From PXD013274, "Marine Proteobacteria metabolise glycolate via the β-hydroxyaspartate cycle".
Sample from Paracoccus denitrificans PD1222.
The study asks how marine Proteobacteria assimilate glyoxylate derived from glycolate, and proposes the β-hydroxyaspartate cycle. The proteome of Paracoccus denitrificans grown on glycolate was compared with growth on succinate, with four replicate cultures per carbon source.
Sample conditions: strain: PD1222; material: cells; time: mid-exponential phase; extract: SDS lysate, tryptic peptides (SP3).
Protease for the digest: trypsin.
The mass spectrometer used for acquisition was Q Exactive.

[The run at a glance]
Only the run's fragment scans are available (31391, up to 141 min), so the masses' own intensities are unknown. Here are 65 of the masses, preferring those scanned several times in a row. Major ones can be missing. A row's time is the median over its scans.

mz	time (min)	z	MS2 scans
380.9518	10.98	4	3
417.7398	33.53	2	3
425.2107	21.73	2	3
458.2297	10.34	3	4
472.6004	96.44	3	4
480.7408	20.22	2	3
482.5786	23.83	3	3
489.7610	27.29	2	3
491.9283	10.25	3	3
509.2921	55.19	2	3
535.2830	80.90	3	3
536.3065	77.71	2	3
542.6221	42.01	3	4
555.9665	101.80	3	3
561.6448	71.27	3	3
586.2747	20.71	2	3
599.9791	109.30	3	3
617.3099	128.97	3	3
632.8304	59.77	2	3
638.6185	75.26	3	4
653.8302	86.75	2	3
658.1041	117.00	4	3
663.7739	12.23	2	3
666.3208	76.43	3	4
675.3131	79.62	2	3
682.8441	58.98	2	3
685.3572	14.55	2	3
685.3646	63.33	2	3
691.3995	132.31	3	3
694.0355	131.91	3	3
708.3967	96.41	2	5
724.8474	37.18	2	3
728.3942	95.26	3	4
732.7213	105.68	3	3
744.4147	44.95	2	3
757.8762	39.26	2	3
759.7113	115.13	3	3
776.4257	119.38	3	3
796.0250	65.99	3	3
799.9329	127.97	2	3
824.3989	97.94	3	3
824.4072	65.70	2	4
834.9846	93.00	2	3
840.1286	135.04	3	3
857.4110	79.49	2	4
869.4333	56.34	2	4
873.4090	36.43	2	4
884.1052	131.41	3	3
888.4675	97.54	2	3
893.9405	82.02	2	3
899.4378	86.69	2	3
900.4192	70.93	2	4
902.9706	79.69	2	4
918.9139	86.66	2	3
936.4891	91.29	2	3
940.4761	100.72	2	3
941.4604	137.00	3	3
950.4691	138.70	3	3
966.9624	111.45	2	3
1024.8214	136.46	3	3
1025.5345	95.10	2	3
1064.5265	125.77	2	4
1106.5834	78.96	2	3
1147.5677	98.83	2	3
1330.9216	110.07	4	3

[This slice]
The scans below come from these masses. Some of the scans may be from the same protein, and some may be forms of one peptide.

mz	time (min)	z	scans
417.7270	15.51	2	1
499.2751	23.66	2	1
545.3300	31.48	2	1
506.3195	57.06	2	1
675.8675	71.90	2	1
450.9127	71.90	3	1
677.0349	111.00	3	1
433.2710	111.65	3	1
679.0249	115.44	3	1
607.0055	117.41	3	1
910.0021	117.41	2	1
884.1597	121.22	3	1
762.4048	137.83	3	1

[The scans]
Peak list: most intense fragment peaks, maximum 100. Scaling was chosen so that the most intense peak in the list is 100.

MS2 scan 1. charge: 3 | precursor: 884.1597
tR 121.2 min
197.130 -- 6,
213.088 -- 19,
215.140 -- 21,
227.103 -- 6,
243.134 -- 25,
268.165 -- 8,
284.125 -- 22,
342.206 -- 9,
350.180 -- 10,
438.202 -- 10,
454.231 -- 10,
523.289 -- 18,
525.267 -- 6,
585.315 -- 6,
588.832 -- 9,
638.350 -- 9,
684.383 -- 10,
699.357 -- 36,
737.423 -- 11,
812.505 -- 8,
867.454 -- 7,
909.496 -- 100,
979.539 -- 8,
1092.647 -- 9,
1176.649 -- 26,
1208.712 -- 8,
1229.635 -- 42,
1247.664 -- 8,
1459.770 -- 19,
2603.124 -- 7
Top hit: ELVLPEGAVALVPDAPGLPLPQGGNAR
Reliability: 90%
Peaks accounted for: int VP 197.130; int PD 213.088; a2 215.140; int PE 227.103; b2 243.134; int PGL 268.165; int PEG 284.125; b3 342.206; y7++ 350.180; int PDAPG 438.202; int PEGAV 454.231; int PEGAVA 525.267; y12++ 588.832; y7 699.357; y9 909.496; b10 979.539; b11 1092.647; y12 1176.649; y13 1247.664; y15 1459.770

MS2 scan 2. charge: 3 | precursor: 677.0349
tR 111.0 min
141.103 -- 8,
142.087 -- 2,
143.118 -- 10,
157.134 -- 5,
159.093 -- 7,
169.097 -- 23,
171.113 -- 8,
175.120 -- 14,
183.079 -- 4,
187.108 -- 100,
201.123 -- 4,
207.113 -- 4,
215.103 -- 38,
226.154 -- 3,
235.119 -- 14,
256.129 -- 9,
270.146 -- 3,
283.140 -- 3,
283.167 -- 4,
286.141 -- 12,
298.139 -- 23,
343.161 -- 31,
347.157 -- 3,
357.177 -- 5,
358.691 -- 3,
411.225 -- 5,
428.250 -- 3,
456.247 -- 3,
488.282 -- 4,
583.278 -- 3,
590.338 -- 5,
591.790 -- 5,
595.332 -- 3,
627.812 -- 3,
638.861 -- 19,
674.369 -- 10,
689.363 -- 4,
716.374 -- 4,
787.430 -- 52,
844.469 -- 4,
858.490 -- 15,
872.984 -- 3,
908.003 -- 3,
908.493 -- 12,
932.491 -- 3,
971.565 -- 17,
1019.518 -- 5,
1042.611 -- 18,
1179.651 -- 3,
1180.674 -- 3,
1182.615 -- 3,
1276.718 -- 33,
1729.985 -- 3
Top hit: DVAGLPAEPHALALWLAER
Reliability: 99%
Peaks accounted for: int PA-CO 141.103; int VA-CO 143.118; immonium W 159.093; int PA 169.097; int VA 171.113; y1 175.120; a2 187.108; b2 215.103; int PH 235.119; b3 286.141; int PAE 298.139; b4 343.161; int LPAE 411.225; a5 428.250; b5 456.247; y4 488.282; y10++ 590.338; y11++ 638.861; y5 674.369; y14++ 787.430; y7 858.490; y17++ 908.003; y8 971.565; y9 1042.611; y10 1179.651; y11 1276.718

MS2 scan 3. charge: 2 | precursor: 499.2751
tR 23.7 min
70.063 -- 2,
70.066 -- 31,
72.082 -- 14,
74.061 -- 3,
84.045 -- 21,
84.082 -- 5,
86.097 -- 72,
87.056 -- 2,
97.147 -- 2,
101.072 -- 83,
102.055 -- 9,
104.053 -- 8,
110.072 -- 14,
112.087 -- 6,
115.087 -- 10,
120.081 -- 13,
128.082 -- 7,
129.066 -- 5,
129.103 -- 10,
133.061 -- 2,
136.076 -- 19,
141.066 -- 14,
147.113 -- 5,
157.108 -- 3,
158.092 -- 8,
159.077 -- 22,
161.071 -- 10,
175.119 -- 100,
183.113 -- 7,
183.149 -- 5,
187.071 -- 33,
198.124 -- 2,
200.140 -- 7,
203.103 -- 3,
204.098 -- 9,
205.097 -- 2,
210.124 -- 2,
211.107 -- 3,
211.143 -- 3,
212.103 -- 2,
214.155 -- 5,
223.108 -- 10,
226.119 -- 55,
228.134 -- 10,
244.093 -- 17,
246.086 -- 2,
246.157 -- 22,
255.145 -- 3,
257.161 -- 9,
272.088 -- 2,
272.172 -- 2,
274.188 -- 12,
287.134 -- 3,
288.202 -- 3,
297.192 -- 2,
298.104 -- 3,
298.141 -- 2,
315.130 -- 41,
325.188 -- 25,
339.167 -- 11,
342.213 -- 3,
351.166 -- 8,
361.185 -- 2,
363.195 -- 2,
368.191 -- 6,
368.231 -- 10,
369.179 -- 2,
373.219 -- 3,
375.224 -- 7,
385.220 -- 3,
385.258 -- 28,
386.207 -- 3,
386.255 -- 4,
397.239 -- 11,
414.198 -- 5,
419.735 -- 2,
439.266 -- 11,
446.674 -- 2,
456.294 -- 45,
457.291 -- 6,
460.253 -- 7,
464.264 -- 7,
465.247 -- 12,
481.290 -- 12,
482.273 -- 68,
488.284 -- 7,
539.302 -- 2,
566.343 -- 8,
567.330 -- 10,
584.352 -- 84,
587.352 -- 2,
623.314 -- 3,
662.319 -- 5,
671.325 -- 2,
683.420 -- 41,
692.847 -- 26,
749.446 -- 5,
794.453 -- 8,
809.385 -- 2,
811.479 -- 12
Top hit: ADQVQAPIR
Reliability: 99%
Peaks accounted for: immonium P 70.066; immonium V 72.082; immonium Q-NH3 84.045; immonium L/I 86.097; immonium Q 101.072; immonium R-NH3 112.087; y1-H2O 157.108; y1-NH3 158.092; a2 159.077; y1 175.119; int PI-CO 183.149; b2 187.071; int QV-CO 200.140; int PI 211.143; int QV 228.134; int DQ 244.093; a3 287.134; y2 288.202; b3-NH3 298.104; b3 315.130; y6++ 342.213; y3-NH3 368.231; y3 385.258; b4 414.198; y4-NH3 439.266; y4 456.294; y5-NH3 567.330; y5 584.352; y6 683.420; y7-NH3 794.453; y7 811.479

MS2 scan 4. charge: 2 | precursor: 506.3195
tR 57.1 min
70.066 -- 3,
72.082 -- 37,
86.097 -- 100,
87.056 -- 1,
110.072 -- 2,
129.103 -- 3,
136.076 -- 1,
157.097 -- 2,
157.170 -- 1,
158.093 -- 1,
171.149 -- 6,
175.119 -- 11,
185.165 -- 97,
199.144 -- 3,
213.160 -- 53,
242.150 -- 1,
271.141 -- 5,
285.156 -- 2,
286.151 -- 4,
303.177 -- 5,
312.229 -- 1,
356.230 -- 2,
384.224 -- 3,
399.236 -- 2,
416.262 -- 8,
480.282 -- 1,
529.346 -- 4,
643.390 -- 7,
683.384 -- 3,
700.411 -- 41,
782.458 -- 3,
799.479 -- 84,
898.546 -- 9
Top hit: IVVGNLIQR
Reliability: 99%
Peaks accounted for: immonium V 72.082; immonium L/I 86.097; immonium N 87.056; int VG-CO 129.103; int VG 157.097; y1-NH3 158.093; int VV-CO 171.149; y1 175.119; a2 185.165; int VV 199.144; b2 213.160; int IQ 242.150; int VGN 271.141; int GNL 285.156; y2-NH3 286.151; y2 303.177; b3 312.229; int VGNL 384.224; y3-NH3 399.236; y3 416.262; y4 529.346; y5 643.390; y6-NH3 683.384; y6 700.411; y7-NH3 782.458; y7 799.479; y8 898.546

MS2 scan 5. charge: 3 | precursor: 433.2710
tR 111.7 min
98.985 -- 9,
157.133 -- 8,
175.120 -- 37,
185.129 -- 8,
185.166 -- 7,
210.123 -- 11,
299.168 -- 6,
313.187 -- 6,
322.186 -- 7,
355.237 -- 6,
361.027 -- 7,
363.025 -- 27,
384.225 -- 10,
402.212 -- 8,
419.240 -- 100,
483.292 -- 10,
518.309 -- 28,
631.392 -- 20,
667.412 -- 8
Top hit: LAQAVLALVPFR
Reliability: 99%
Peaks accounted for: a2 157.133; y1 175.120; b2 185.129; y3++ 210.123; b3 313.187; y2 322.186; int AVLA 355.237; b4 384.225; y3-NH3 402.212; y3 419.240; b5 483.292; y4 518.309; y5 631.392; b7 667.412

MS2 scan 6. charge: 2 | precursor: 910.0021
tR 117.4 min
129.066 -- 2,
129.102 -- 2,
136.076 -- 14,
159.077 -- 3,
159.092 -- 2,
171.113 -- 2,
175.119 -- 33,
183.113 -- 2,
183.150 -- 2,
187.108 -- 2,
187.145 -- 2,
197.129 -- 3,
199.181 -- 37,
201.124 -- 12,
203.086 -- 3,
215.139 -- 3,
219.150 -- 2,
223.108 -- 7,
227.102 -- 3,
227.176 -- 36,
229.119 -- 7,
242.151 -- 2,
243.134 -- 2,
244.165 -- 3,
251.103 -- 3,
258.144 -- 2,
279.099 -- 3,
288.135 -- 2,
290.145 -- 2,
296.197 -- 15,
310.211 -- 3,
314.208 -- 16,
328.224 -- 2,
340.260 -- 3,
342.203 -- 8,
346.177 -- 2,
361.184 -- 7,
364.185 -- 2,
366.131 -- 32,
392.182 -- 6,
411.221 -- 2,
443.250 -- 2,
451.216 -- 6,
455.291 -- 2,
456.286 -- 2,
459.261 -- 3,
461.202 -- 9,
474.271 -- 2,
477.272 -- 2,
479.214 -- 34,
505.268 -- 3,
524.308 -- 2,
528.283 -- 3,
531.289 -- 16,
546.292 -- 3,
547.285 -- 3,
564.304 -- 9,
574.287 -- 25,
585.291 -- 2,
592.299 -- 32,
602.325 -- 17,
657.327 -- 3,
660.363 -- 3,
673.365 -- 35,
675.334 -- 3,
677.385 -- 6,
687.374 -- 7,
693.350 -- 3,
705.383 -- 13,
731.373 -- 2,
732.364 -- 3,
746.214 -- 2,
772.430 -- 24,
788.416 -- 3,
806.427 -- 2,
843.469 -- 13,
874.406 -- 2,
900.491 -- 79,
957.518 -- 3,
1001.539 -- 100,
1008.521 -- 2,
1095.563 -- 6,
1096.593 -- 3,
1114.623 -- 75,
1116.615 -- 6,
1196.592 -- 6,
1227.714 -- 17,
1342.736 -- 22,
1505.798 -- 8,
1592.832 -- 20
Top hit: ILSYDILTGAVAAGLADR
Reliability: 99%
Peaks accounted for: int GA 129.066; immonium Y 136.076; int TG 159.077; int AV 171.113; y1 175.119; int LS-H2O 183.113; int LT-CO 187.145; int LT-H2O 197.129; a2 199.181; int LS 201.124; int LT 215.139; int SY-CO 223.108; b2 227.176; int DI 229.119; int AVA 242.151; int SY 251.103; int YD 279.099; y2 290.145; b3-H2O 296.197; int ILT-H2O 310.211; b3 314.208; int ILT 328.224; int DIL 342.203; int LSY-H2O 346.177; y3 361.184; int LSY 364.185; int SYD 366.131; int YDI 392.182; int DILT 443.250; b4-H2O 459.261; y4 474.271; b4 477.272; int LSYD 479.214; int YDIL 505.268; y5 531.289; a5 564.304; b5-H2O 574.287; b5 592.299; y6 602.325; y7 673.365; a6 677.385; b6-H2O 687.374; b6 705.383; y8 772.430; y9 843.469; y10 900.491; y11 1001.539; y12 1114.623; y13 1227.714; y14 1342.736; y15 1505.798; y16 1592.832

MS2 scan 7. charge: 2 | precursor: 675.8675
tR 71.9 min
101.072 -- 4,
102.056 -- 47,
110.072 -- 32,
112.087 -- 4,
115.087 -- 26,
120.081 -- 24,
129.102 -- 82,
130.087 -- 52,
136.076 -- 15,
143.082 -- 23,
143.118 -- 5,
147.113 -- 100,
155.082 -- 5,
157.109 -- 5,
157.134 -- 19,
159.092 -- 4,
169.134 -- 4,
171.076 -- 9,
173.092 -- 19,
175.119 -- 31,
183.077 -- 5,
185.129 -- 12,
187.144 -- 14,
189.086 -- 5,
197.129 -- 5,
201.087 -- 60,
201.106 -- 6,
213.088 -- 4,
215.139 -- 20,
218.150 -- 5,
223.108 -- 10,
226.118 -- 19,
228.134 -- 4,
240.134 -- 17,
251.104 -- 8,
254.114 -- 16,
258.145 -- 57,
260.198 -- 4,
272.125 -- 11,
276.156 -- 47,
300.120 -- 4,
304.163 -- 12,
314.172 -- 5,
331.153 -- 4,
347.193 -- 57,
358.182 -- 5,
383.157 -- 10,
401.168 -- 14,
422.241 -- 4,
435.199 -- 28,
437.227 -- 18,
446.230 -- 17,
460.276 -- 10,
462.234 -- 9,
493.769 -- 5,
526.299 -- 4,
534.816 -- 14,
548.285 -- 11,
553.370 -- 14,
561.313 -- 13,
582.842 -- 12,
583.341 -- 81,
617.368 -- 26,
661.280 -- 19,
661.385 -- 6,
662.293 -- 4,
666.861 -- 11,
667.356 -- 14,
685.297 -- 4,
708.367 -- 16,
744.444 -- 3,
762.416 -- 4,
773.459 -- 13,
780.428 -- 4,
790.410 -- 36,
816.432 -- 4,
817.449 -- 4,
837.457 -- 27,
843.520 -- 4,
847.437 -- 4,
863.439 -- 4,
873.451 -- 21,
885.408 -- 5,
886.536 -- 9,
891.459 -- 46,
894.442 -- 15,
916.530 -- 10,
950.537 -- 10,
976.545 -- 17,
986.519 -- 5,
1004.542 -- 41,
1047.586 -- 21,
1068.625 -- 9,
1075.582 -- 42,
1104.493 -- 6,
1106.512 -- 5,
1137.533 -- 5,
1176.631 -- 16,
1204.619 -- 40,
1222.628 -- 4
Top hit: RYDLLETLAEK
Reliability: 99%
Peaks accounted for: immonium E 102.056; immonium R-NH3 112.087; y1-H2O 129.102; y1-NH3 130.087; immonium Y 136.076; y1 147.113; int LA-CO 157.134; int AE-CO 173.092; int AE-H2O 183.077; int LA 185.129; int TL-CO 187.144; int TL-H2O 197.129; int AE 201.087; int TL 215.139; y2-H2O 258.145; y2 276.156; int LAE 314.172; y3 347.193; b3 435.199; b7-H2O++ 437.227; b7++ 446.230; y4 460.276; b8-H2O++ 493.769; b4 548.285; prec-H2O++ 666.861; prec-NH3++ 667.356; a6 762.416; b6 790.410; b7-H2O 873.451; b7 891.459; y8 916.530; a8 976.545; b8 1004.542; a9 1047.586; b9 1075.582; a10 1176.631; b10 1204.619

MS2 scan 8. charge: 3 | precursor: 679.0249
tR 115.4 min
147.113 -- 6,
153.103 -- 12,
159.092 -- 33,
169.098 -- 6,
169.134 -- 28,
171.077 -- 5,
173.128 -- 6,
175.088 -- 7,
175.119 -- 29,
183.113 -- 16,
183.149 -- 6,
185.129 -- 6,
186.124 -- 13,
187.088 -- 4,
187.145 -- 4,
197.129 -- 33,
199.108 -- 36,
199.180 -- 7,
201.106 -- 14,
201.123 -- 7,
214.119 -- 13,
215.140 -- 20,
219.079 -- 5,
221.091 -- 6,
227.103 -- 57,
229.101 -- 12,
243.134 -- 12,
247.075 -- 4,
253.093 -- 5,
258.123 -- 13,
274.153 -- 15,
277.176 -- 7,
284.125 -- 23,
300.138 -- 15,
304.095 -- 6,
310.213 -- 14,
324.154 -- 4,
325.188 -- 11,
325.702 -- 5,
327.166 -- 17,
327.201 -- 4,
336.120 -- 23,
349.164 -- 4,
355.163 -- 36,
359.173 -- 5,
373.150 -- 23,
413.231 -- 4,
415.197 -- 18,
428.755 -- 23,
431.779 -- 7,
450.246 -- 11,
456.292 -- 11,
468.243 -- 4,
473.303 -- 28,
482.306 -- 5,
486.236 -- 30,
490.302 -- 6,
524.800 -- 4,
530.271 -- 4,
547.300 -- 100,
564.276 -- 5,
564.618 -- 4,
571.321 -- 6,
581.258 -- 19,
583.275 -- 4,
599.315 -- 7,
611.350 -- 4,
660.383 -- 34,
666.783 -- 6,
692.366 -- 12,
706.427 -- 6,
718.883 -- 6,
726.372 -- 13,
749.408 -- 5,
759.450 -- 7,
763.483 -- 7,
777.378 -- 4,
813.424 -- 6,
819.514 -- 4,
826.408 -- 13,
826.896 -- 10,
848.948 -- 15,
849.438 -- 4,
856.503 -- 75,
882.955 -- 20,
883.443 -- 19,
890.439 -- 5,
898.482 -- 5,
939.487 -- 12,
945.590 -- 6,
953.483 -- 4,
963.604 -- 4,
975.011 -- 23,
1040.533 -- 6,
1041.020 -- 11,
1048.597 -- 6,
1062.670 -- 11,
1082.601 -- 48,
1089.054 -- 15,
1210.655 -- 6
Top hit: LDWALPEGAPEPVLPAGFR
Reliability: 99%
Peaks accounted for: immonium W 159.092; y1 175.119; a2 201.123; y5++ 274.153; int PEG 284.125; int PVL 310.213; int PEP 324.154; int PEGA 355.163; int DWA 373.150; b3 415.197; y8++ 428.755; y4 450.246; b4 486.236; y5-NH3 530.271; y5 547.300; a5 571.321; int PEGAPE 581.258; b5 599.315; y6 660.383; y14++ 718.883; y7 759.450; y8 856.503; y10 1082.601; y12 1210.655

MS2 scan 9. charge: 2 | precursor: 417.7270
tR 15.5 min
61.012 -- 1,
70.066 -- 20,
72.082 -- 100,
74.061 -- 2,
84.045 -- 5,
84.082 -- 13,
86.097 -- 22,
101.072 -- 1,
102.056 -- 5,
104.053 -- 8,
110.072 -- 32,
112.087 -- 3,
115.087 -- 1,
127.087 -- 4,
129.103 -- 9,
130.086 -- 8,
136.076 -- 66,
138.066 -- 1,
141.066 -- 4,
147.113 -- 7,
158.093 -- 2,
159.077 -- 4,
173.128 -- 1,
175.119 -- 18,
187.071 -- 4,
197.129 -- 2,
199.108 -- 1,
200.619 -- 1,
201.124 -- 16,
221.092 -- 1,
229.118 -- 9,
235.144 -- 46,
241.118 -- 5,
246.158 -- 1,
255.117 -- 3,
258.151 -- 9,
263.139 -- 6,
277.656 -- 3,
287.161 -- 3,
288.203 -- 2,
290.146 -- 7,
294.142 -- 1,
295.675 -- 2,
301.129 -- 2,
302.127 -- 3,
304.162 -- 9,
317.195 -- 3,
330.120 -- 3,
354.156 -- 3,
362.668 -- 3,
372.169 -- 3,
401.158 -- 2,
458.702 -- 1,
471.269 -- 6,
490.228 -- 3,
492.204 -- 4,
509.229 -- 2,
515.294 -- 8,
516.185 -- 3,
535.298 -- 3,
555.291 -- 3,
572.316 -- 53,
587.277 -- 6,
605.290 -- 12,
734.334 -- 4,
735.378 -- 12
Top hit: VYGPTAAR
Reliability: 99%
Peaks accounted for: immonium P 70.066; immonium V 72.082; immonium T 74.061; immonium R-NH3 112.087; immonium Y 136.076; y1-NH3 158.093; y1 175.119; int PT 199.108; y4-H2O++ 200.619; int YG 221.092; a2 235.144; y2 246.158; y5++ 258.151; b2 263.139; y6-H2O++ 277.656; y3 317.195; y5 515.294; y6-NH3 555.291; y6 572.316; y7 735.378

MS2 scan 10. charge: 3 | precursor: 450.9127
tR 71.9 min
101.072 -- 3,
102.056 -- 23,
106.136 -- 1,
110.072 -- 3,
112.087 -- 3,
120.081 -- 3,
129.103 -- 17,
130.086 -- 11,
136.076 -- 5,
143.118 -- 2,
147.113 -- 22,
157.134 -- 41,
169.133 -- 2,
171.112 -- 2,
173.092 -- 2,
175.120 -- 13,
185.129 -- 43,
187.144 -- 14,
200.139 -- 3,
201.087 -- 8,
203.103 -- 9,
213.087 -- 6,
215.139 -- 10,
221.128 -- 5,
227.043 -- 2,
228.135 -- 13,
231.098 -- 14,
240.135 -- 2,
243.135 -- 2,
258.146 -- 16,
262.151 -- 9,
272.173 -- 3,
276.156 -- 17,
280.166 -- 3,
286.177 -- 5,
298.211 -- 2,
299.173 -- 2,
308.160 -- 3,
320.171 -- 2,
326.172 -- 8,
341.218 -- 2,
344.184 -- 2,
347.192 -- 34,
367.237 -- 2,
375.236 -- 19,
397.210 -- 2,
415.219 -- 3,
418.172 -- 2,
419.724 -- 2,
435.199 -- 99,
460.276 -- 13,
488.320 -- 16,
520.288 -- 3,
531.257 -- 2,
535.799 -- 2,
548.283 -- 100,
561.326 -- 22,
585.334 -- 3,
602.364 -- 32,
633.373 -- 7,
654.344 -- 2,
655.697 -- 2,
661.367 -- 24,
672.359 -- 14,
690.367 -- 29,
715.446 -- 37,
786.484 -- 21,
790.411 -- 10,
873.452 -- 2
The same neutral mass as scan 7, at another charge and at about the same time. Recurring here: that scan's b3, b4, b6, y1, y2, y3 and y4.
Top hit: RYDLLETLAEK
Reliability: 99%
Peaks accounted for: immonium E 102.056; immonium R-NH3 112.087; y1-H2O 129.103; y1-NH3 130.086; immonium Y 136.076; y1 147.113; int AE-CO 173.092; int TL-CO 187.144; int AE 201.087; int ET-CO 203.103; int ET-H2O 213.087; int TL 215.139; int ET 231.098; int LE 243.135; y2-H2O 258.146; y2 276.156; int TLA 286.177; b2 320.171; int LET-H2O 326.172; int LET 344.184; y3 347.192; int ETLA 415.219; b3-NH3 418.172; b3 435.199; y4 460.276; a4 520.288; b4-NH3 531.257; b4 548.283; y5 561.326; a5 633.373; b5 661.367; y6-H2O 672.359; y6 690.367; b6 790.411; b7-H2O 873.452
Apparently also in the isolation window: LALNILSR/2 at m/z 450.29, with y1 175.120; b2 185.129; y2 262.151; b3 298.211; y3 375.236; y4 488.320; y5 602.364; y6 715.446; y7 786.484

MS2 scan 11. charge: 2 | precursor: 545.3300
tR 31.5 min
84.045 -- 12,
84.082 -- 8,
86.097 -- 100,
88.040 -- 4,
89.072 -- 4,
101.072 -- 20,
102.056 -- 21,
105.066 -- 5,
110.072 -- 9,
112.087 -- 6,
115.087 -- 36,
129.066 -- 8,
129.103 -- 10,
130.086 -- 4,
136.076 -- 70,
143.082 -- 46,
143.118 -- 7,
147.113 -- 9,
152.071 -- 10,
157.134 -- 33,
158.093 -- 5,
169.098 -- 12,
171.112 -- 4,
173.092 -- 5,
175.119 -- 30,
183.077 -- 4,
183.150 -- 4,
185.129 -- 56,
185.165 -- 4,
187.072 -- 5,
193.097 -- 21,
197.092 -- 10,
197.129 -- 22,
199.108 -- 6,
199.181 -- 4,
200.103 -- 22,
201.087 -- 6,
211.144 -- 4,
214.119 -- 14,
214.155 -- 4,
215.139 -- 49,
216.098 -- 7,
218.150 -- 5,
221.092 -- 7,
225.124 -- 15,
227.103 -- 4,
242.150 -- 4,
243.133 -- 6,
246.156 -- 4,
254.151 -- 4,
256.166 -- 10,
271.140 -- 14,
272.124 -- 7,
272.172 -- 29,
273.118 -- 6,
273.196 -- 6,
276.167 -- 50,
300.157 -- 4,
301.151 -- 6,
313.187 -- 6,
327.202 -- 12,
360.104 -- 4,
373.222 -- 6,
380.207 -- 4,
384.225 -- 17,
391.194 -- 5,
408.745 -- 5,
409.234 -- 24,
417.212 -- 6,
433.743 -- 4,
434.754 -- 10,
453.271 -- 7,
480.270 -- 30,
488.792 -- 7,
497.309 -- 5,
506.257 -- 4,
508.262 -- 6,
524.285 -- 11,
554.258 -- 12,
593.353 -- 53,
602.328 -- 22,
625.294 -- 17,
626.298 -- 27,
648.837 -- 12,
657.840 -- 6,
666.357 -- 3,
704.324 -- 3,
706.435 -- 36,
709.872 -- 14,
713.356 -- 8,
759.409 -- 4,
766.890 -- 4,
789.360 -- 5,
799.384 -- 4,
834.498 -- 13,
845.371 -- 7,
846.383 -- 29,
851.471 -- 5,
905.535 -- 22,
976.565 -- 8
Top hit: IAAQILAHPR
Reliability: 99%
Peaks accounted for: immonium Q-NH3 84.045; immonium L/I 86.097; immonium Q 101.072; immonium H 110.072; immonium R-NH3 112.087; a2 157.134; y1-NH3 158.093; y1 175.119; b2 185.129; b3 256.166; int AAQ 271.140; y2 272.172; int AQI 313.187; b4 384.225; y3 409.234; y8++ 453.271; y4 480.270; y9++ 488.792; b5 497.309; y5 593.353; y6 706.435; y7 834.498; y8 905.535; y9 976.565

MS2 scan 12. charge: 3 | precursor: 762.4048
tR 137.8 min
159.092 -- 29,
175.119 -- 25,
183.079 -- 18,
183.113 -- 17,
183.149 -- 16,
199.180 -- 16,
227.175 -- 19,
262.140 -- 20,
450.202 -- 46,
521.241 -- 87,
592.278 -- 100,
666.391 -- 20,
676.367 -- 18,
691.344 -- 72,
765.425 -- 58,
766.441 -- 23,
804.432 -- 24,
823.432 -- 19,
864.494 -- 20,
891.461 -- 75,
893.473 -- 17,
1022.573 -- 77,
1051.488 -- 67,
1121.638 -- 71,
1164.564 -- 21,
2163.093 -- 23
Top hit: KVVYAGFVTGVLC(cam)SLVAAGMDK
Reliability: 99%
Peaks accounted for: y2 262.140; y4 450.202; y5 521.241; y6 592.278; y7 691.344; b7 765.425; y8 804.432; b8 864.494; y9 891.461; b10 1022.573; y10 1051.488; b11 1121.638; y11 1164.564

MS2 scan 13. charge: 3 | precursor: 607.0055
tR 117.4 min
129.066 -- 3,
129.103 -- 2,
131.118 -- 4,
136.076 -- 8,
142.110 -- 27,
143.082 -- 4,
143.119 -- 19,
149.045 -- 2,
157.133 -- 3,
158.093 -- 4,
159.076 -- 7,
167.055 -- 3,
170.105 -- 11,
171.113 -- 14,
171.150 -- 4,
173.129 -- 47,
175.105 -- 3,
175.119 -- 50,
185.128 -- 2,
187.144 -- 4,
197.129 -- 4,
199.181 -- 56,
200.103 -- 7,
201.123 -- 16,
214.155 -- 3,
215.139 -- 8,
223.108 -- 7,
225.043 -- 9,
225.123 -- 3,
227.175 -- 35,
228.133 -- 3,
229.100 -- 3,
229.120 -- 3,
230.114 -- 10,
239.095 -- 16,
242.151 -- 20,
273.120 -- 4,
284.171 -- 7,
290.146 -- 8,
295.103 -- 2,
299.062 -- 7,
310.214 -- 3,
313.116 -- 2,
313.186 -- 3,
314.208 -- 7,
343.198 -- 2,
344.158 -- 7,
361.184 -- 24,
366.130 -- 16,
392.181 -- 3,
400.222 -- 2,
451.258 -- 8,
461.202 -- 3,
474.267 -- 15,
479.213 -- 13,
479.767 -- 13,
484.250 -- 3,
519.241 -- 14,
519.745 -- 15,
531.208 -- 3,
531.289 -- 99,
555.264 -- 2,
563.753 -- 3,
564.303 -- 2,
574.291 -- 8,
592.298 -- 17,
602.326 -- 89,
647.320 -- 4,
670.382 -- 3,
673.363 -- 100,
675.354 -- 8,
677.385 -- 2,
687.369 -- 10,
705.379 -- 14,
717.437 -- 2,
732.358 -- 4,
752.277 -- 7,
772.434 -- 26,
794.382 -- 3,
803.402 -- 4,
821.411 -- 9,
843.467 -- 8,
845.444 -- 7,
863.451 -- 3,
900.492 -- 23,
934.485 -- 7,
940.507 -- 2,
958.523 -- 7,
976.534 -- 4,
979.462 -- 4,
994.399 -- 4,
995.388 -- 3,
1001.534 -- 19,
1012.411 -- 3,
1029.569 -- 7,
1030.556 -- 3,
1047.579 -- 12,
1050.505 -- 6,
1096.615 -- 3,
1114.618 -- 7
Same neutral mass as scan 6, at another charge and at about the same time. Shared peaks include that scan's y5, y6, y7, y8, y9, y10, y11 and y12.
Top hit: ILSYDILTGAVAAGLADR
Reliability: 99%
Peaks accounted for: int GA 129.066; immonium Y 136.076; int AA 143.082; int AV-CO 143.119; int LA-CO 157.133; y1-NH3 158.093; int TG 159.076; int AV 171.113; int LS-CO 173.129; y1 175.119; int LA 185.128; int LT-CO 187.144; int LT-H2O 197.129; a2 199.181; int AAG 200.103; int LS 201.123; int LT 215.139; b2 227.175; int GAV 228.133; int DI 229.120; int TGA 230.114; y2-NH3 273.120; y2 290.146; int AVAA 313.186; b3 314.208; int LTGA 343.198; y3-NH3 344.158; y3 361.184; int SYD 366.130; int YDI 392.181; y4 474.267; int LSYD 479.213; y5 531.289; a5 564.303; b5-H2O 574.291; b5 592.298; y6 602.326; y7 673.363; a6 677.385; b6-H2O 687.369; b6 705.379; y8 772.434; y9 843.467; y10 900.492; b9-H2O 958.523; b9 976.534; y11 1001.534; b10-H2O 1029.569; b10 1047.579; y12-H2O 1096.615; y12 1114.618
Apparently also in the isolation window: IQLTLAQAGQFYAEHK/3 at m/z 606.66, with b2 242.151; y2 284.171; y4 484.250; y6 794.382; y8 979.462; y9 1050.505

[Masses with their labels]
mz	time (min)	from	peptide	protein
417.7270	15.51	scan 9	VYGPTAAR	Probable queuosine precursor transporter (A1B5F5)
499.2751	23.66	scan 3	ADQVQAPIR	dihydroneopterin aldolase (A1AZG1)
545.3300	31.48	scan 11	IAAQILAHPR	dihydroneopterin aldolase (A1AZG1)
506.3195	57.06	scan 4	IVVGNLIQR	Probable queuosine precursor transporter (A1B5F5)
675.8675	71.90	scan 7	RYDLLETLAEK	dihydroneopterin aldolase (A1AZG1)
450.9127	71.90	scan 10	RYDLLETLAEK	dihydroneopterin aldolase (A1AZG1)
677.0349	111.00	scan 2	DVAGLPAEPHALALWLAER	dihydroneopterin aldolase (A1AZG1)
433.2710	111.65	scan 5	LAQAVLALVPFR	Probable queuosine precursor transporter (A1B5F5)
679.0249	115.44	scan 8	LDWALPEGAPEPVLPAGFR	dihydroneopterin aldolase (A1AZG1)
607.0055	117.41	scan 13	ILSYDILTGAVAAGLADR	dihydroneopterin aldolase (A1AZG1)
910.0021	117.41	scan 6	ILSYDILTGAVAAGLADR	dihydroneopterin aldolase (A1AZG1)
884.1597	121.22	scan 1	ELVLPEGAVALVPDAPGLPLPQGGNAR	dihydroneopterin aldolase (A1AZG1)
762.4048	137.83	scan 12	KVVYAGFVTGVLC(cam)SLVAAGMDK	Probable queuosine precursor transporter (A1B5F5)

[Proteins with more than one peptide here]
- Scans 1, 2, 3, 6, 7, 8, 10, 11 and 13: 7 peptides of dihydroneopterin aldolase (Pden_0543, A1AZG1). These scans cover residues 65-103, 134-142, 149-175, 224-242 and 248-266 of its 272 residues.
- Scans 4, 5, 9 and 12: 4 peptides of Probable queuosine precursor transporter (Pden_2662, A1B5F5). These scans cover residues 50-79 and 179-199 of its 204 residues.